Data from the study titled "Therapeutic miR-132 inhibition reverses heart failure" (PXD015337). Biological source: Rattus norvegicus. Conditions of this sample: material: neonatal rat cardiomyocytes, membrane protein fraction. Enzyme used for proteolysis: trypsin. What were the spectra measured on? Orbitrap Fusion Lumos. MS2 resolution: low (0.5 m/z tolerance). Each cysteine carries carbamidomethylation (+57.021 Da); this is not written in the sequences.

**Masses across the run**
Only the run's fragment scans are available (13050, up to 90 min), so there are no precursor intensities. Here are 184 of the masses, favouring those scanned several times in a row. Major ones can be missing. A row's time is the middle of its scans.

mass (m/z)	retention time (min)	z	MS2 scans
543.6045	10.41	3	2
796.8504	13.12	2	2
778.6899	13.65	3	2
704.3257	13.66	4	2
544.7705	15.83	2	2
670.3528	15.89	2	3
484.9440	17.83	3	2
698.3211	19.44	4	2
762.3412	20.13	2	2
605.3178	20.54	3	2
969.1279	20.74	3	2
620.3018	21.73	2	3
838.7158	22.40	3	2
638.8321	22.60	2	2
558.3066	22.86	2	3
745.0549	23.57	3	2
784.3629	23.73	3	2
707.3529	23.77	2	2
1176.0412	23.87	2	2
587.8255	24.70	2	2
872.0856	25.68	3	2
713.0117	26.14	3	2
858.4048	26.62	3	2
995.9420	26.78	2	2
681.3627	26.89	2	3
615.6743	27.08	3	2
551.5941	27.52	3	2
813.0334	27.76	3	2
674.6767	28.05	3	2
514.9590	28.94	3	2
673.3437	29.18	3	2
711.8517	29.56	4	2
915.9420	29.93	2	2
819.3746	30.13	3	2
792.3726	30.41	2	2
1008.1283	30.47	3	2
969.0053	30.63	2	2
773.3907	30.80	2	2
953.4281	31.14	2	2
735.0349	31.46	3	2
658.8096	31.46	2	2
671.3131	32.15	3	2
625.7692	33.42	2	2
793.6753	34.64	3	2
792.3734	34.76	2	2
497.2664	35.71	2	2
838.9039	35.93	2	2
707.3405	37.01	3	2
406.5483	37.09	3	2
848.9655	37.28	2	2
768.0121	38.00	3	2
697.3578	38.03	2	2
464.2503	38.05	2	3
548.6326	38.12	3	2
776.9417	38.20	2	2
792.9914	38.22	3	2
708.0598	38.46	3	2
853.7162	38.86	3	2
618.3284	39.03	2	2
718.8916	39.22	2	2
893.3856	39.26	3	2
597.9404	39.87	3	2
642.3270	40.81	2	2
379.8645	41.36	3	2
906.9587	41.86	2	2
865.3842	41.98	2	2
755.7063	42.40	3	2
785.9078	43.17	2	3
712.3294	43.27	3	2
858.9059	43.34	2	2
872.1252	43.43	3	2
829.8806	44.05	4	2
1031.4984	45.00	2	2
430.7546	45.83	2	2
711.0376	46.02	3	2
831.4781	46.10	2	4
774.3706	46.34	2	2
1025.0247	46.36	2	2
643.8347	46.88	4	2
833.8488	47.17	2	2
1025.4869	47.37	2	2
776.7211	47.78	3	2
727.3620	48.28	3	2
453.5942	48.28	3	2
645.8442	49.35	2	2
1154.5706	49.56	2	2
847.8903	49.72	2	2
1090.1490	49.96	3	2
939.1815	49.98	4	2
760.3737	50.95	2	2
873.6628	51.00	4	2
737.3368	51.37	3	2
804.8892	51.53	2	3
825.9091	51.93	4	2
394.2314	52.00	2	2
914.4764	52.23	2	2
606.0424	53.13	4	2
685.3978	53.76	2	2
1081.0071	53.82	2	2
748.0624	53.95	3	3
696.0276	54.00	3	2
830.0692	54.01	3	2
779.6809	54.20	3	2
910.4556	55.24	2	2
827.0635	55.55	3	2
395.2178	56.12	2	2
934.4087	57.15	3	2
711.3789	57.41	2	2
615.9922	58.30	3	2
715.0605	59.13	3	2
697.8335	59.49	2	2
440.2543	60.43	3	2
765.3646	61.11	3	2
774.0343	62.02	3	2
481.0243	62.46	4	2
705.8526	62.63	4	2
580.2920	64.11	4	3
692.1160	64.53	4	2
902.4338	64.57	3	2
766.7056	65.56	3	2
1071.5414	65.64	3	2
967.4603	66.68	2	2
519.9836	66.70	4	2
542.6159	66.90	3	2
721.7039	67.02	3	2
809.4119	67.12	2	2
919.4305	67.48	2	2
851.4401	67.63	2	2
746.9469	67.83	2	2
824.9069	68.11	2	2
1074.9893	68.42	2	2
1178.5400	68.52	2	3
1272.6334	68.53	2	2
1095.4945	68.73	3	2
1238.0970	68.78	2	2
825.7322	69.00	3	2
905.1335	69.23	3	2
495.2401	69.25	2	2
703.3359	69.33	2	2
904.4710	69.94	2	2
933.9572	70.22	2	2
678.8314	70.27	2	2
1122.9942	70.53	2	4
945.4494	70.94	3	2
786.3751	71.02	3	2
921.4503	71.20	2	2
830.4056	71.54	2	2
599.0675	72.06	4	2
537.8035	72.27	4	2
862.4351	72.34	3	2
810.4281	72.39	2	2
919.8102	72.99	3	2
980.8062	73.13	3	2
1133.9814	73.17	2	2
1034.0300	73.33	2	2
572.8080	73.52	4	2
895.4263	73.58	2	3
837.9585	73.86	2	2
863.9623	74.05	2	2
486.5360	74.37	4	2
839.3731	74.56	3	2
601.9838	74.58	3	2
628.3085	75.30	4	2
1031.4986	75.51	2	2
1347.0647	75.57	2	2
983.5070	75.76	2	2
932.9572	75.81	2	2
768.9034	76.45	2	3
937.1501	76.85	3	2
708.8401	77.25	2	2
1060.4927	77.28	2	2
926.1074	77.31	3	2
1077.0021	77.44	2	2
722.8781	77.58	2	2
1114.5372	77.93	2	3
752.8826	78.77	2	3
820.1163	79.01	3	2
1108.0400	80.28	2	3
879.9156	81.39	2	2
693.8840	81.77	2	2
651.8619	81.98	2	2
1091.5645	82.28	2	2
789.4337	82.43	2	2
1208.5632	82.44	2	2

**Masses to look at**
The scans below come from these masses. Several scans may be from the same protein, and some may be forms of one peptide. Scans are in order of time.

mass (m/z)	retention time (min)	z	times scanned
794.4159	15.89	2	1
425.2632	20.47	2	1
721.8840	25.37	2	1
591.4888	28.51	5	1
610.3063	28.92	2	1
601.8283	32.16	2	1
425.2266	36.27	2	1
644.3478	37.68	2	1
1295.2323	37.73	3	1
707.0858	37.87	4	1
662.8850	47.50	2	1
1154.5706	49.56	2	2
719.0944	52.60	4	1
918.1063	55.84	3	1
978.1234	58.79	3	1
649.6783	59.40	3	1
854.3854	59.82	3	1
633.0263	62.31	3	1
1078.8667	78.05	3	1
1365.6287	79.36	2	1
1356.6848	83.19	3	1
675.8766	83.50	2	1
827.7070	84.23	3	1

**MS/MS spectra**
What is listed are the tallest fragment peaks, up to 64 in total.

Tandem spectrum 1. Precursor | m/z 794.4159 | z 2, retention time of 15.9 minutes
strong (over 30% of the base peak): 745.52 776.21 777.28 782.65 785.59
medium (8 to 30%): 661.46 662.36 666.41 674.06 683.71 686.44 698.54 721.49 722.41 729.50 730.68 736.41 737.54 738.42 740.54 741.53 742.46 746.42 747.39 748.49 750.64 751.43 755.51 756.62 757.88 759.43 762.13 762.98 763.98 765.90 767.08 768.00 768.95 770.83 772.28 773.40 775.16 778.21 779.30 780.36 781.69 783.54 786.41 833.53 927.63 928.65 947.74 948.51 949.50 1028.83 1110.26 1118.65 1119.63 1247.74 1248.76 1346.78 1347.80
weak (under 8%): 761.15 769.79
Sequences that fit:
  LKVEGLDGDGEKEAK (99%)
Protein: Alpha-2-macroglobulin receptor-associated protein (Lrpap1, Q99068)
Peak assignments: y6+ = 661.46, y13++ = 674.06, b7-H2O+ = 737.54, b7-H2O+ isotope = 738.42, b7+ = 755.51, y7-NH3+ = 759.43, precursor-H2O++ = 785.59, y8+ = 833.53, b9+ = 927.63, b9+ isotope = 928.65, y9+ = 948.51, y9+ isotope = 949.50, y11+ = 1118.65, y11+ isotope = 1119.63, y12+ = 1247.74, y12+ isotope = 1248.76, y13+ = 1346.78, y13+ isotope = 1347.80

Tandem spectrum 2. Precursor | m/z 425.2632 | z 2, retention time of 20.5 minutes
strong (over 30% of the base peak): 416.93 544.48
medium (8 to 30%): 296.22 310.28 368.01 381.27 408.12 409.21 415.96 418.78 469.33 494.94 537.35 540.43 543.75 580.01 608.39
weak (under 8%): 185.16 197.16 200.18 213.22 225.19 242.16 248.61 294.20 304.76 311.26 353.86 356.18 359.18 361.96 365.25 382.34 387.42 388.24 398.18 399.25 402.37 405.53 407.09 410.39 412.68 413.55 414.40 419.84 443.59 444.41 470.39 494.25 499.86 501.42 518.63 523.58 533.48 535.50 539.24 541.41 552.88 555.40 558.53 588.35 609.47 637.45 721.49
Sequences that fit:
  LKVQAPPP (98%)
Protein: Intercellular adhesion molecule 1 (Icam1, Q00238)
Peak assignments: y2+ = 213.22, b2-NH3+ = 225.19, b2+ = 242.16, y3+ = 310.28, b7++ = 368.01, y4+ = 381.27, y4+ isotope = 382.34, b4+ = 469.33, b4+ isotope = 470.39, b5+ = 540.43, b5+ isotope = 541.41, y6+ = 608.39, b6+ = 637.45

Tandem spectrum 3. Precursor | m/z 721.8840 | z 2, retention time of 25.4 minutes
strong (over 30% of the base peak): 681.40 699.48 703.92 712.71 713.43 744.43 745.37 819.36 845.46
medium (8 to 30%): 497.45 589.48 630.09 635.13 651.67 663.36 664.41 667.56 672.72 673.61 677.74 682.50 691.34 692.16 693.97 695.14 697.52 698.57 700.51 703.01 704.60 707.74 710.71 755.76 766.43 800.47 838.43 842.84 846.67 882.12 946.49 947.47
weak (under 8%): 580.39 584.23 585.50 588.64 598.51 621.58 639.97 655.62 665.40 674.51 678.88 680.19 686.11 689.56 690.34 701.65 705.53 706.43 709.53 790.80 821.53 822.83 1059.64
Sequences that fit:
  IAAQLTTPPSSNSR (90%)
Protein: Synaptopodin (Synpo, Q9Z327)
Peak assignments: b5+ = 497.45, b6-H2O+ = 580.39, b6+ = 598.51, y12++ = 630.09, b7-H2O+ = 681.40, b7-H2O+ isotope = 682.50, b7+ = 699.48, b7+ isotope = 700.51, precursor-H2O++ = 712.71, y7+ = 744.43, y7+ isotope = 745.37, y8+ = 845.46, y9+ = 946.49, y9+ isotope = 947.47, y10+ = 1059.64

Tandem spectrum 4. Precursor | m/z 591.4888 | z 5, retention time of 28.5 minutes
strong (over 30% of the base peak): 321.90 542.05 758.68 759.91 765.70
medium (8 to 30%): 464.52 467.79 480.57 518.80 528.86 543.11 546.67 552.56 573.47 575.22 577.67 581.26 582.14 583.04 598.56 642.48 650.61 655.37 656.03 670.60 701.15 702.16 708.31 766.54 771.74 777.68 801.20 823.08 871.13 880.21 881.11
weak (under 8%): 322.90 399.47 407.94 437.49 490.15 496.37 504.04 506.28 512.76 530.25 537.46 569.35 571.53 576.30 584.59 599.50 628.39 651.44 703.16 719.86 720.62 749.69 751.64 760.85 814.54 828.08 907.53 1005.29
Sequences that fit:
  KDTQTVHSNALNEDTQDELGDPRLEK (90%)
Protein: Alpha-2-macroglobulin receptor-associated protein (Lrpap1, Q99068)
Peak assignments: y5++ = 321.90, y8++ = 464.52, b13+++ = 480.57, b14+++ = 518.80, y9++ = 528.86, b10++ = 542.05, b15+++ = 552.56, b11++ = 598.56, y5+ = 642.48, y11++ = 650.61, b6-H2O+ or b12++ = 655.37, y12++ = 701.15, b13++ = 719.86, y13++ = 758.68, b14++ = 777.68, y7+ = 814.54, y14++ = 823.08, y15++ = 880.21

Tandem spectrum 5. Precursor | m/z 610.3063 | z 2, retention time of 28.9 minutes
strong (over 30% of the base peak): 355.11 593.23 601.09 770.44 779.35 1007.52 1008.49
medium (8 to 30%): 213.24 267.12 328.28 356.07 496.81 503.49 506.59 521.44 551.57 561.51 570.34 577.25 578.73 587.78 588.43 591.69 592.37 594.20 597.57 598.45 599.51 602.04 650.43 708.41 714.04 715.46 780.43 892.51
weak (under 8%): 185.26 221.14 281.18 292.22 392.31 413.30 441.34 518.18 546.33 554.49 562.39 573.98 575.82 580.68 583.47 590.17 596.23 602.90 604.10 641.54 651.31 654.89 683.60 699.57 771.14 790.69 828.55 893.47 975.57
Sequences that fit:
  LVDLEEEGTSK (99%)
Protein: Synaptopodin (Synpo, Q9Z327)
Peak assignments: a2+ = 185.26, b2+ = 213.24, b3+ = 328.28, y4+ = 392.31, a4+ = 413.30, b4+ = 441.34, y5+ = 521.44, b5+ = 570.34, precursor-H2O++ = 601.09, y6+ = 650.43, y6+ isotope = 651.31, b6+ = 699.57, y7+ = 779.35, y7+ isotope = 780.43, b7+ = 828.55, y8+ = 892.51, y8+ isotope = 893.47, y9+ = 1007.52, y9+ isotope = 1008.49

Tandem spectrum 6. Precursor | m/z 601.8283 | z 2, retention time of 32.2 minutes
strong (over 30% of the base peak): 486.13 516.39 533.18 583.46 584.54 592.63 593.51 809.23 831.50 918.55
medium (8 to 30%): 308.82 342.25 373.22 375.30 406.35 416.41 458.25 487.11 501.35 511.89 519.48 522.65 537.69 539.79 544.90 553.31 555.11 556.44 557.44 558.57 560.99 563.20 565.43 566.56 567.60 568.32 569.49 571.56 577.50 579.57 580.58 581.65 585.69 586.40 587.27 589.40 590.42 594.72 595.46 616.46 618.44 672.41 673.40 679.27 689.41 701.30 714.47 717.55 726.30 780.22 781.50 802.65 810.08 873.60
Sequences that fit:
  NNTALQSVSLR (60%)
  other (40%)
Peak assignments: a4+ = 373.22, y3+ = 375.30, precursor-H2O++ = 592.63, y6+ = 689.41, y7+ = 802.65, y8+ = 873.60

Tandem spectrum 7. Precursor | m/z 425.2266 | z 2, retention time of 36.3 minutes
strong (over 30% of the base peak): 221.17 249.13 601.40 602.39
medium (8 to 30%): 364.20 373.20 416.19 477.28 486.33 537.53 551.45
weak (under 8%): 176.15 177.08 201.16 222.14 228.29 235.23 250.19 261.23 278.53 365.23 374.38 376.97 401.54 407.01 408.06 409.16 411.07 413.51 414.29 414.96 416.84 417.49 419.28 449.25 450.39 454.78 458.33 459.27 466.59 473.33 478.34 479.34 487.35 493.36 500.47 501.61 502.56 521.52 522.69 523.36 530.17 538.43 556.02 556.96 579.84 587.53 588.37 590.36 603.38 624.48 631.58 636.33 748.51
Sequences that fit:
  TFDLPTR (50%)
  other (50%)
Protein: Intercellular adhesion molecule 1 (Icam1, Q00238), if the peptide is right
Peak assignments: a2+ = 221.17, b2+ = 249.13, b3+ = 364.20, b3+ isotope = 365.23, y3+ = 373.20, y3+ isotope = 374.38, precursor-H2O++ = 416.19, a4+ = 449.25, b4+ = 477.28, b4+ isotope = 478.34, y4+ = 486.33, y4+ isotope = 487.35, y5+ = 601.40, y5+ isotope = 602.39

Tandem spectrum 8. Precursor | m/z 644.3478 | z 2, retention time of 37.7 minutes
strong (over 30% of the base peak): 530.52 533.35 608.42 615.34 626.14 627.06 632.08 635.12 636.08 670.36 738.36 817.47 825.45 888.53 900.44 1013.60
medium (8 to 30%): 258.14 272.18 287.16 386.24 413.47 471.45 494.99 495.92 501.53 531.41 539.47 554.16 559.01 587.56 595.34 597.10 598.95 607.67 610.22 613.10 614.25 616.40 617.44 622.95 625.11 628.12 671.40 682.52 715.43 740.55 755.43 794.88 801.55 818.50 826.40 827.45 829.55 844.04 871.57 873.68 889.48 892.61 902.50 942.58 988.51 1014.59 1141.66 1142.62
Sequences that fit:
  RPEFLPCLQK (95%)
Protein: Lanosterol synthase (Lss, P48450)
Peak assignments: y2-NH3+ = 258.14, b4+ = 530.52, b4+ isotope = 531.41, precursor-H2O++ = 635.12, b6+ = 740.55, b7+ = 900.44, b8+ = 1013.60, b8+ isotope = 1014.59, b9+ = 1141.66, b9+ isotope = 1142.62

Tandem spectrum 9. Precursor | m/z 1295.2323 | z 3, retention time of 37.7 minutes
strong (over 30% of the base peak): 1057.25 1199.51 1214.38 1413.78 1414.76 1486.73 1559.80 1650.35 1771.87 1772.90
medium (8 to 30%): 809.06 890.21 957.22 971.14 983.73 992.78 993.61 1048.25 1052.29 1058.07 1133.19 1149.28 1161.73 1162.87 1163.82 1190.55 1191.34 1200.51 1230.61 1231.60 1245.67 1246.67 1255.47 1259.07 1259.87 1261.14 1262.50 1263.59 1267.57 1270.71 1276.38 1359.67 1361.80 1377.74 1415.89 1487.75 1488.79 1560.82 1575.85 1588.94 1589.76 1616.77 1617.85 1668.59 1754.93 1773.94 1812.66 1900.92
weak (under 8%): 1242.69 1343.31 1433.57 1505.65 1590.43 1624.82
Sequences that fit:
  ASVSSPSEQDAAEMPELLENSGVEEEDGDDDYVELK (60%)
  other (40%)
Protein: Lipopolysaccharide-responsive and beige-like anchor protein (Lrba, A0A0G2JYR4), if the peptide is right
Peak assignments: y21++ = 1199.51, b13-NH3+ = 1242.69, y24++ = 1377.74, b30++ = 1559.80, b16+ = 1616.77, b16+ isotope = 1617.85, b34++ = 1812.66

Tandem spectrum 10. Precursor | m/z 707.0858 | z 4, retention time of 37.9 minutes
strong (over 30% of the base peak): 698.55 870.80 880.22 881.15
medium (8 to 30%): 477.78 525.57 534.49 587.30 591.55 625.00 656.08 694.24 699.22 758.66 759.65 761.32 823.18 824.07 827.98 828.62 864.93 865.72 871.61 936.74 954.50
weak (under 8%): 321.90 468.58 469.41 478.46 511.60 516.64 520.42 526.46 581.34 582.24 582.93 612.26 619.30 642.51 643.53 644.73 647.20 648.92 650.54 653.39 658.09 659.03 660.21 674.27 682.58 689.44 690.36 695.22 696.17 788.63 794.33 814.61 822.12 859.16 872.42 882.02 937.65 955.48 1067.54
Compared with scan 4, the neutral mass is about 128.09 Da lighter. Recurring here: scan 4's y13++, y14++ and y15++. Moved by the same mass, divided by the ion's charge: scan 4's b10++ to 477.78 (b9++ here), b11++ to 534.49 (b10++ here), b13++ to 656.08 (b12++ here).
Sequences that fit:
  DTQTVHSNALNEDTQDELGDPRLEK (99%)
Protein: Alpha-2-macroglobulin receptor-associated protein (Lrpap1, Q99068)
Peak assignments: b9++ = 477.78, b10++ = 534.49, y15+++ = 587.30, b11++ = 591.55, y16+++ = 625.00, b12++ = 656.08, y13++ = 758.66, y20+++ = 761.32, y14++ = 823.18, b15++ or y22+++ = 827.98, y23+++ = 870.80, y15++ = 880.22, y16++ = 936.74, b9+ = 954.50, b9+ isotope = 955.48, b10+ = 1067.54

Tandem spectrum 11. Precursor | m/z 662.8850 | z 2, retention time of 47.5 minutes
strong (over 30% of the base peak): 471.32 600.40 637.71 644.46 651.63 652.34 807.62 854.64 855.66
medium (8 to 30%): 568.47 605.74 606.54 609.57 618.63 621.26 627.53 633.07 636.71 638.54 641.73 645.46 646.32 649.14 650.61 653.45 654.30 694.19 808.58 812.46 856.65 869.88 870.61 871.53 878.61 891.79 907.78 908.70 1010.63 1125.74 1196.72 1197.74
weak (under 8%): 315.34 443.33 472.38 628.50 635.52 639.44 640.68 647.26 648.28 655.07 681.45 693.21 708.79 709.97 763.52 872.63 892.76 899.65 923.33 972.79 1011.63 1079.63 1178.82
Sequences that fit:
  KADGVPLPIGMVK (99%)
Protein: Intercellular adhesion molecule 1 (Icam1, Q00238)
Peak assignments: b3+ = 315.34, a5+ = 443.33, b5+ = 471.32, b5+ isotope = 472.38, b6+ = 568.47, y6+ = 644.46, b7+ = 681.45, y8+ = 854.64, y8+ isotope = 855.66, y10+ = 1010.63, y10+ isotope = 1011.63, b11+ = 1079.63, y11+ = 1125.74, y12+ = 1196.72, y12+ isotope = 1197.74

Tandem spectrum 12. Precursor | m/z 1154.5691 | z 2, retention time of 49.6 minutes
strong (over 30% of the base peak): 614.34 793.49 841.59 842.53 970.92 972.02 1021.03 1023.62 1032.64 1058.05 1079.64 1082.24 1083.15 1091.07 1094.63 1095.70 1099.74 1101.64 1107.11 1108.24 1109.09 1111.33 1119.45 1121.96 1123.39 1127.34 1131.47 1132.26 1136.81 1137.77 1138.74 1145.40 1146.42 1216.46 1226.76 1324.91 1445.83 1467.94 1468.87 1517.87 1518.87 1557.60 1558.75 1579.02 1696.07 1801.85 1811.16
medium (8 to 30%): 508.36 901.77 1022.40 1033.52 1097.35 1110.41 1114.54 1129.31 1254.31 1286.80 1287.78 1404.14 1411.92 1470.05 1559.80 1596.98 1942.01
Sequences that fit:
  MHVMDVQGSTEASAIKDYVVK (90%)
Protein: Protein disulfide-isomerase A4 (Pdia4, P38659)
Peak assignments: y4+ = 508.36, b5+ = 614.34, b7+ = 841.59, y18++ = 970.92, y9+ = 1022.40, precursor-H2O++ = 1145.40, b12+ = 1286.80, y14+ = 1467.94, b15+ = 1557.60

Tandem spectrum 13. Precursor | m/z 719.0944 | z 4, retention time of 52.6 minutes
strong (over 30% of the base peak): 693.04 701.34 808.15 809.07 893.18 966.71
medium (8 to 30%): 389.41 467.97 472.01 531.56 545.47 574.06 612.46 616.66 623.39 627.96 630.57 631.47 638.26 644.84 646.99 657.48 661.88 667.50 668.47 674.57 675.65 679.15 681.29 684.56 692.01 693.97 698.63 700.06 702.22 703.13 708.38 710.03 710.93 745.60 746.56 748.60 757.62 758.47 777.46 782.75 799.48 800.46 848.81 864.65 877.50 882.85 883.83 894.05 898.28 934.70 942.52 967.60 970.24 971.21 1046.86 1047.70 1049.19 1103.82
Sequences that fit:
  LAKGELLGCFGLTEPNHGSDPGSMETR (90%)
Protein: Glutaryl-CoA dehydrogenase, mitochondrial (Gcdh, A6IY64)
Peak assignments: b9++ = 472.01, b10++ = 545.47, b11++ = 574.06, b6+ = 612.46, y5+ = 623.39, b12++ = 630.57, y13++ = 693.04, b14++ = 745.60, y14++ = 757.62, y7+ = 777.46, y15++ = 808.15, y16++ = 864.65, y17++ = 893.18, b9+ = 942.52, y18++ = 966.71, b20++ = 1049.19

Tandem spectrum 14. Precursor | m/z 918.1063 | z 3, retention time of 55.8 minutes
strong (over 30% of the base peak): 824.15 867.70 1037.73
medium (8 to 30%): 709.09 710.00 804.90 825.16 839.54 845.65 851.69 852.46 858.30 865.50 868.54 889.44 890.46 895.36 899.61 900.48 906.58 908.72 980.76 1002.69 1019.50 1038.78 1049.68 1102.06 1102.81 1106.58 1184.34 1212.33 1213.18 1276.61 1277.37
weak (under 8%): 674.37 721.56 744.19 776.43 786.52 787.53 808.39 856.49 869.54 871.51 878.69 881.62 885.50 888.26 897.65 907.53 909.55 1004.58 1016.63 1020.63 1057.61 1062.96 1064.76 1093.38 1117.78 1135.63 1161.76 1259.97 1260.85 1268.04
Sequences that fit:
  AEEGYENLLSPSDM(ox)THIKSDTLASK (98%)
Protein: Alpha-2-macroglobulin receptor-associated protein (Lrpap1, Q99068)
Peak assignments: y12++ = 674.37, y7+ = 721.56, y15++ = 824.15, y23+++ = 851.69, y16++ = 867.70, b8-NH3+ = 889.44, b8+ = 906.58, b8+ isotope = 907.53, y18++ = 980.76, b18++ = 1016.63, b9+ = 1019.50, b9+ isotope = 1020.63, y19++ = 1037.73, y20++ = 1102.06, b10+ = 1106.58, y22++ = 1212.33, y23++ = 1276.61

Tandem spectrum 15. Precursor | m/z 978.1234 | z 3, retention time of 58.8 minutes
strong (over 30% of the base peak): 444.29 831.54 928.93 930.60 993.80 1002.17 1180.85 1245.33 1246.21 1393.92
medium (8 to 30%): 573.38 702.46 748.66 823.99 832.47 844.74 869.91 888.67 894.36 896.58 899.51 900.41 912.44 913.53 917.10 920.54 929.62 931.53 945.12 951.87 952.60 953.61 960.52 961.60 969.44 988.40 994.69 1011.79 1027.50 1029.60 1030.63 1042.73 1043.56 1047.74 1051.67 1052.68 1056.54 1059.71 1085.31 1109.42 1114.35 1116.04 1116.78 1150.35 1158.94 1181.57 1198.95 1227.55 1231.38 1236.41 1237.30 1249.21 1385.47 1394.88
Sequences that fit:
  IKAEVEEEMEEAEEEQVVEEEPTVK (99%)
Protein: Nucleolar protein 58 (Nop58, Q9QZ86)
Peak assignments: y4+ = 444.29, y5+ = 573.38, y6+ = 702.46, b14++ = 823.99, y7+ = 831.54, y7+ isotope = 832.47, b15++ = 888.67, y8-NH3+ = 913.53, y8+ = 930.60, y8+ isotope = 931.53, b16++ = 952.60, b17++ = 1002.17, y9+ = 1029.60, y9+ isotope = 1030.63, b18-H2O++ = 1042.73, b18++ = 1051.67, b19++ = 1116.04, b20++ = 1180.85, b21++ = 1245.33, b24++ = 1393.92

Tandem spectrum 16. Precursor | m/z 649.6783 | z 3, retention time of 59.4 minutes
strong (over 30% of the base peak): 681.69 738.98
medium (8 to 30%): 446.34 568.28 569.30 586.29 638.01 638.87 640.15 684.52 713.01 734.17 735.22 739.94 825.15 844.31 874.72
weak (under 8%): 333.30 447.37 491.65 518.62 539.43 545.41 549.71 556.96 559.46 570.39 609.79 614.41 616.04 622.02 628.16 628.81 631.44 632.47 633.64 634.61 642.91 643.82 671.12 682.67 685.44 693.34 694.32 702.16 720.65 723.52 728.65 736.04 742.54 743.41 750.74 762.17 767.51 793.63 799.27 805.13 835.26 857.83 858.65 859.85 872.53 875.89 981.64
Sequences that fit:
  QAVDGDPKEITFTVLASR (99%)
Protein: Intercellular adhesion molecule 1 (Icam1, Q00238)
Peak assignments: y3+ = 333.30, y4+ = 446.34, y4+ isotope = 447.37, y5+ = 545.41, b6-H2O+ = 568.28, b6-H2O+ isotope = 569.30, b6+ = 586.29, y12++ = 681.69, y13++ = 738.98, y15++ = 825.15, y16++ = 874.72

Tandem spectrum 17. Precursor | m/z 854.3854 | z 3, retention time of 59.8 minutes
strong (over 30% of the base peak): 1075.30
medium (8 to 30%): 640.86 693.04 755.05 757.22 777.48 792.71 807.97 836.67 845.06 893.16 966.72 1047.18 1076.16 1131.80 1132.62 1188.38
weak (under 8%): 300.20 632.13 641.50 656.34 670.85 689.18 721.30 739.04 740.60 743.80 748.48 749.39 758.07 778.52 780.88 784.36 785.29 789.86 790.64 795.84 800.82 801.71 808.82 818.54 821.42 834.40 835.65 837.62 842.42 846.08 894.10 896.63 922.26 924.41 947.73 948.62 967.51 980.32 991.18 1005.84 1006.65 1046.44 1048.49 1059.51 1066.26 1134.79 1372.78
Compared with scan 13, the neutral mass is about 312.21 Da lighter. Recurring here: that scan's y13++, y14++, y15++ and y18++. Moved by the same mass: that scan's b6+ to 300.20 (b3+ here).
Sequences that fit:
  GELLGCFGLTEPNHGSDPGSMETR (99%)
Protein: Glutaryl-CoA dehydrogenase, mitochondrial (Gcdh, A6IY64)
Peak assignments: b3+ = 300.20, y13++ = 693.04, y14++ = 757.22, y7+ or b7+ = 777.48, y15++ = 807.97, b8+ = 834.40, y17++ or b17++ = 893.16, b9+ = 947.73, y18++ = 966.72, y19++ = 1046.44, b10+ = 1048.49, y20++ = 1075.30, y21++ = 1131.80, y22++ = 1188.38

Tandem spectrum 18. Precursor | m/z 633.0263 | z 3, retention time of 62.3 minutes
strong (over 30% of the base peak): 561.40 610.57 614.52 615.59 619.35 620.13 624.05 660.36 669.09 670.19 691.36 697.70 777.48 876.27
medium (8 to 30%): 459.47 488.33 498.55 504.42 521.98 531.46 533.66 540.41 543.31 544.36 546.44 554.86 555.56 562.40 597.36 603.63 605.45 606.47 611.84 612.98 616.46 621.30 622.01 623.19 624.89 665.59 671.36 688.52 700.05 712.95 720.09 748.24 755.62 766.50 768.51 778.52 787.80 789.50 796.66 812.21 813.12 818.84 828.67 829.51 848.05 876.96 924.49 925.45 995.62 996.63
Sequences that fit:
  VLKLDTPDLLEVGTQQK (99%)
Protein: Intercellular adhesion molecule 1 (Icam1, Q00238)
Peak assignments: b9++ = 498.55, y4+ = 504.42, b10++ = 554.86, y5+ = 561.40, y5+ isotope = 562.40, y11++ = 614.52, b11++ = 619.35, y6+ = 660.36, b12++ = 669.09, b13++ = 697.70, b14++ = 748.24, y7+ = 789.50, b15++ = 812.21, b16++ = 876.27, b9+ = 995.62, b9+ isotope = 996.63

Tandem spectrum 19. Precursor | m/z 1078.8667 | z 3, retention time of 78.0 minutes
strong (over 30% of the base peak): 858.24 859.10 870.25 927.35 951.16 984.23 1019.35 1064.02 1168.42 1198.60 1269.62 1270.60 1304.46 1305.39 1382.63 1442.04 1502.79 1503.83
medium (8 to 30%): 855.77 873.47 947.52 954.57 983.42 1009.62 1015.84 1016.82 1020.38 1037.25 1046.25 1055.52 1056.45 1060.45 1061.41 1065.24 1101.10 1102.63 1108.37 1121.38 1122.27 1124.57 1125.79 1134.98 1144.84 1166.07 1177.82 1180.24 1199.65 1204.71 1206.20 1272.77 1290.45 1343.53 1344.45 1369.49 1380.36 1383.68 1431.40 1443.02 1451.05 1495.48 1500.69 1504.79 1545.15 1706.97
Sequences that fit:
  NKVLEVAKDFPEYTFAIADEEDYATEVK (90%)
Protein: Protein disulfide-isomerase A4 (Pdia4, P38659)
Peak assignments: b16++ = 927.35, y8+ = 954.57, b18++ = 1019.35, y18++ = 1046.25, b10+ = 1144.84, y10+ = 1198.60, y10+ isotope = 1199.65, y11+ = 1269.62, y11+ isotope = 1270.60, b24++ = 1380.36, y12+ = 1382.63, y12+ isotope = 1383.68, b26++ = 1495.48, b27++ = 1545.15

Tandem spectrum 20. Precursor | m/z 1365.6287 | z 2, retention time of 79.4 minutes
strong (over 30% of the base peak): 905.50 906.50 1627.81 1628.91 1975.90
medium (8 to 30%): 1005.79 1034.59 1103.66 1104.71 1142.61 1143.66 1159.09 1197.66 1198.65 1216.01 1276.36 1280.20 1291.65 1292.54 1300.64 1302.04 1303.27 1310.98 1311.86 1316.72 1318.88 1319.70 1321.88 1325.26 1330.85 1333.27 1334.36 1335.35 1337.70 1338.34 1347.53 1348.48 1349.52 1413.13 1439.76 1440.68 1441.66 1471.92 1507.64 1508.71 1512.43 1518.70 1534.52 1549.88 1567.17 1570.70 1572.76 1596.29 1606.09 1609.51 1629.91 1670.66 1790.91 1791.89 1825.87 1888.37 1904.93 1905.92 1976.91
Sequences that fit:
  TAELLQVANYGMGGQYEPHFDFSR (90%)
Protein: procollagen-proline 4-dioxygenase (P4ha2, A0A8I6ASK1)
Peak assignments: y7+ = 905.50, y7+ isotope = 906.50, y8+ = 1034.59, b10+ = 1103.66, b10+ isotope = 1104.71, b11-H2O+ = 1142.61, y9+ = 1197.66, y9+ isotope = 1198.65, b12+ = 1291.65, b12+ isotope = 1292.54, y12+ = 1439.76, y12+ isotope = 1440.68, y13+ = 1570.70, y14+ = 1627.81, y14+ isotope = 1628.91, y15+ = 1790.91, y15+ isotope = 1791.89, b17+ = 1825.87, y16+ or b18-H2O+ = 1904.93, y17+ = 1975.90, y17+ isotope = 1976.91

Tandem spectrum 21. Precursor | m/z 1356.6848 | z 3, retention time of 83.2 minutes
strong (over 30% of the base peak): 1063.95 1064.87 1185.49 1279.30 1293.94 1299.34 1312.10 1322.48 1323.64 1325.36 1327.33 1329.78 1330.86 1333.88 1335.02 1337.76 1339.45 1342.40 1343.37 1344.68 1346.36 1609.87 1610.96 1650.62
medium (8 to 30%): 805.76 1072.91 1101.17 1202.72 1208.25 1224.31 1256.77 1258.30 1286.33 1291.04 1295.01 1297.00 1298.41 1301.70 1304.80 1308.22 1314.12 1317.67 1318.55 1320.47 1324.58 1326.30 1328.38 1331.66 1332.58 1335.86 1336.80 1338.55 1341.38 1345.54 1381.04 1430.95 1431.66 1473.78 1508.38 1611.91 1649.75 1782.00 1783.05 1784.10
Sequences that fit:
  QVQEFLKDGDDVVILGVFQGVGDPGYLQYQDAANTLR (60%)
  other (40%)
Protein: Protein disulfide-isomerase A4 (Pdia4, P38659), if the peptide is right
Peak assignments: y22++ = 1185.49, y24++ or b25-H2O++ = 1298.41, y36+++ = 1314.12, b13+ = 1473.78, y14+ = 1609.87, y14+ isotope = 1610.96, y16+ = 1782.00, y16+ isotope = 1783.05

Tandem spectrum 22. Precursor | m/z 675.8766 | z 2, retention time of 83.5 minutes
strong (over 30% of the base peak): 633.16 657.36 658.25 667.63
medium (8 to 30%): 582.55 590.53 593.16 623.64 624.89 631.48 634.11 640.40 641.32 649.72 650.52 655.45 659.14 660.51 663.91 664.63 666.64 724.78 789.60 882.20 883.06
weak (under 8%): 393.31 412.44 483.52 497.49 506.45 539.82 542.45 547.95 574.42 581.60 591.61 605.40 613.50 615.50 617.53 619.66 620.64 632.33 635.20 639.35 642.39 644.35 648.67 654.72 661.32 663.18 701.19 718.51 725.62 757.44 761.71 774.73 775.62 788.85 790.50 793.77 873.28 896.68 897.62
Sequences that fit:
  LYDAVAVLLSMR (90%)
Protein: Lanosterol synthase (Lss, P48450)
Peak assignments: y3+ = 393.31, b6+ = 633.16, b6+ isotope = 634.11, y6+ = 718.51, y7+ = 789.60, y7+ isotope = 790.50

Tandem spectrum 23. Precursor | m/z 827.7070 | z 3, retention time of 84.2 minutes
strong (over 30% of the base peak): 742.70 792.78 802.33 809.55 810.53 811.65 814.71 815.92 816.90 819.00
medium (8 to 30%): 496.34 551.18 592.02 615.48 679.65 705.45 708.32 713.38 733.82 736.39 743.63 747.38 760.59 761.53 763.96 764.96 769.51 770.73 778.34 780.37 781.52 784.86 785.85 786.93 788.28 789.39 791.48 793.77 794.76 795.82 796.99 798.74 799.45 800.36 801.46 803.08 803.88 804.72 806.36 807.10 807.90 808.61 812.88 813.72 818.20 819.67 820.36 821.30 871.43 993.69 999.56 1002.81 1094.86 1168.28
Sequences that fit:
  FAMEPEEFDSDALQEFVMAFK (90%)
Protein: Protein disulfide-isomerase A4 (Pdia4, P38659)
Peak assignments: y4+ = 496.34, y7+ = 871.43, y8+ = 999.56

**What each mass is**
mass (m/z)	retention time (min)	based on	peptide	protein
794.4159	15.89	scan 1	LKVEGLDGDGEKEAK	Lrpap1
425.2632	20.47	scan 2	LKVQAPPP	Icam1
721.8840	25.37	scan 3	IAAQLTTPPSSNSR	Synpo
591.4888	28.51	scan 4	KDTQTVHSNALNEDTQDELGDPRLEK	Lrpap1
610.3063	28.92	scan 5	LVDLEEEGTSK	Synpo
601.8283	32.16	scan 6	NNTALQSVSLR (uncertain)	-
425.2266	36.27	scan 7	TFDLPTR (uncertain)	Icam1, if the peptide is right
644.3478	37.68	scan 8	RPEFLPCLQK	Lss
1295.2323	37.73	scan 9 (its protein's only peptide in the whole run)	ASVSSPSEQDAAEMPELLENSGVEEEDGDDDYVELK (uncertain)	Lrba, if the peptide is right (rests on one peptide)
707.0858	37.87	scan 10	DTQTVHSNALNEDTQDELGDPRLEK	Lrpap1
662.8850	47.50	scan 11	KADGVPLPIGMVK	Icam1
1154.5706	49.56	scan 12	MHVMDVQGSTEASAIKDYVVK	Pdia4
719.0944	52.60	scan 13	LAKGELLGCFGLTEPNHGSDPGSMETR	Gcdh
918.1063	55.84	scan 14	AEEGYENLLSPSDM(ox)THIKSDTLASK	Lrpap1
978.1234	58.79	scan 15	IKAEVEEEMEEAEEEQVVEEEPTVK	Nop58
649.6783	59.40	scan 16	QAVDGDPKEITFTVLASR	Icam1
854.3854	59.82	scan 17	GELLGCFGLTEPNHGSDPGSMETR	Gcdh
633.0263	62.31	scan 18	VLKLDTPDLLEVGTQQK	Icam1
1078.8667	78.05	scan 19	NKVLEVAKDFPEYTFAIADEEDYATEVK	Pdia4
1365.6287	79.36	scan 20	TAELLQVANYGMGGQYEPHFDFSR	P4ha2
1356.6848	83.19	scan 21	QVQEFLKDGDDVVILGVFQGVGDPGYLQYQDAANTLR (uncertain)	Pdia4, if the peptide is right
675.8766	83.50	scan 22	LYDAVAVLLSMR	Lss
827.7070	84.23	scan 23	FAMEPEEFDSDALQEFVMAFK	Pdia4

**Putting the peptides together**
- Scans 1, 4, 10 and 14: 4 peptides of Alpha-2-macroglobulin receptor-associated protein (Lrpap1, Q99068). These scans cover residues 99-113, 131-156 and 199-223 of its 360 residues.
- Scans 2, 11, 16 and 18: 4 peptides of Intercellular adhesion molecule 1 (Icam1, Q00238). These scans cover residues 160-177, 218-234, 445-457 and 538-545 of its 545 residues. Scan 7 may belong here too.
- Scans 3 and 5: 2 peptides of Synaptopodin (Synpo, Q9Z327). These scans cover residues 52-62 and 150-163 of its 931 residues.
- Scans 8 and 22: 2 peptides of Lanosterol synthase (Lss, P48450). These scans cover residues 405-414 and 484-495 of its 733 residues.
- Scans 12, 19 and 23: 3 peptides of Protein disulfide-isomerase A4 (Pdia4, P38659). These scans cover residues 369-389, 434-461 and 484-504 of its 643 residues. Scan 21 may belong here too.
- Scans 13 and 17: 2 peptides of Glutaryl-CoA dehydrogenase, mitochondrial (Gcdh, A6IY64). These scans cover residues 177-203 of its 447 residues.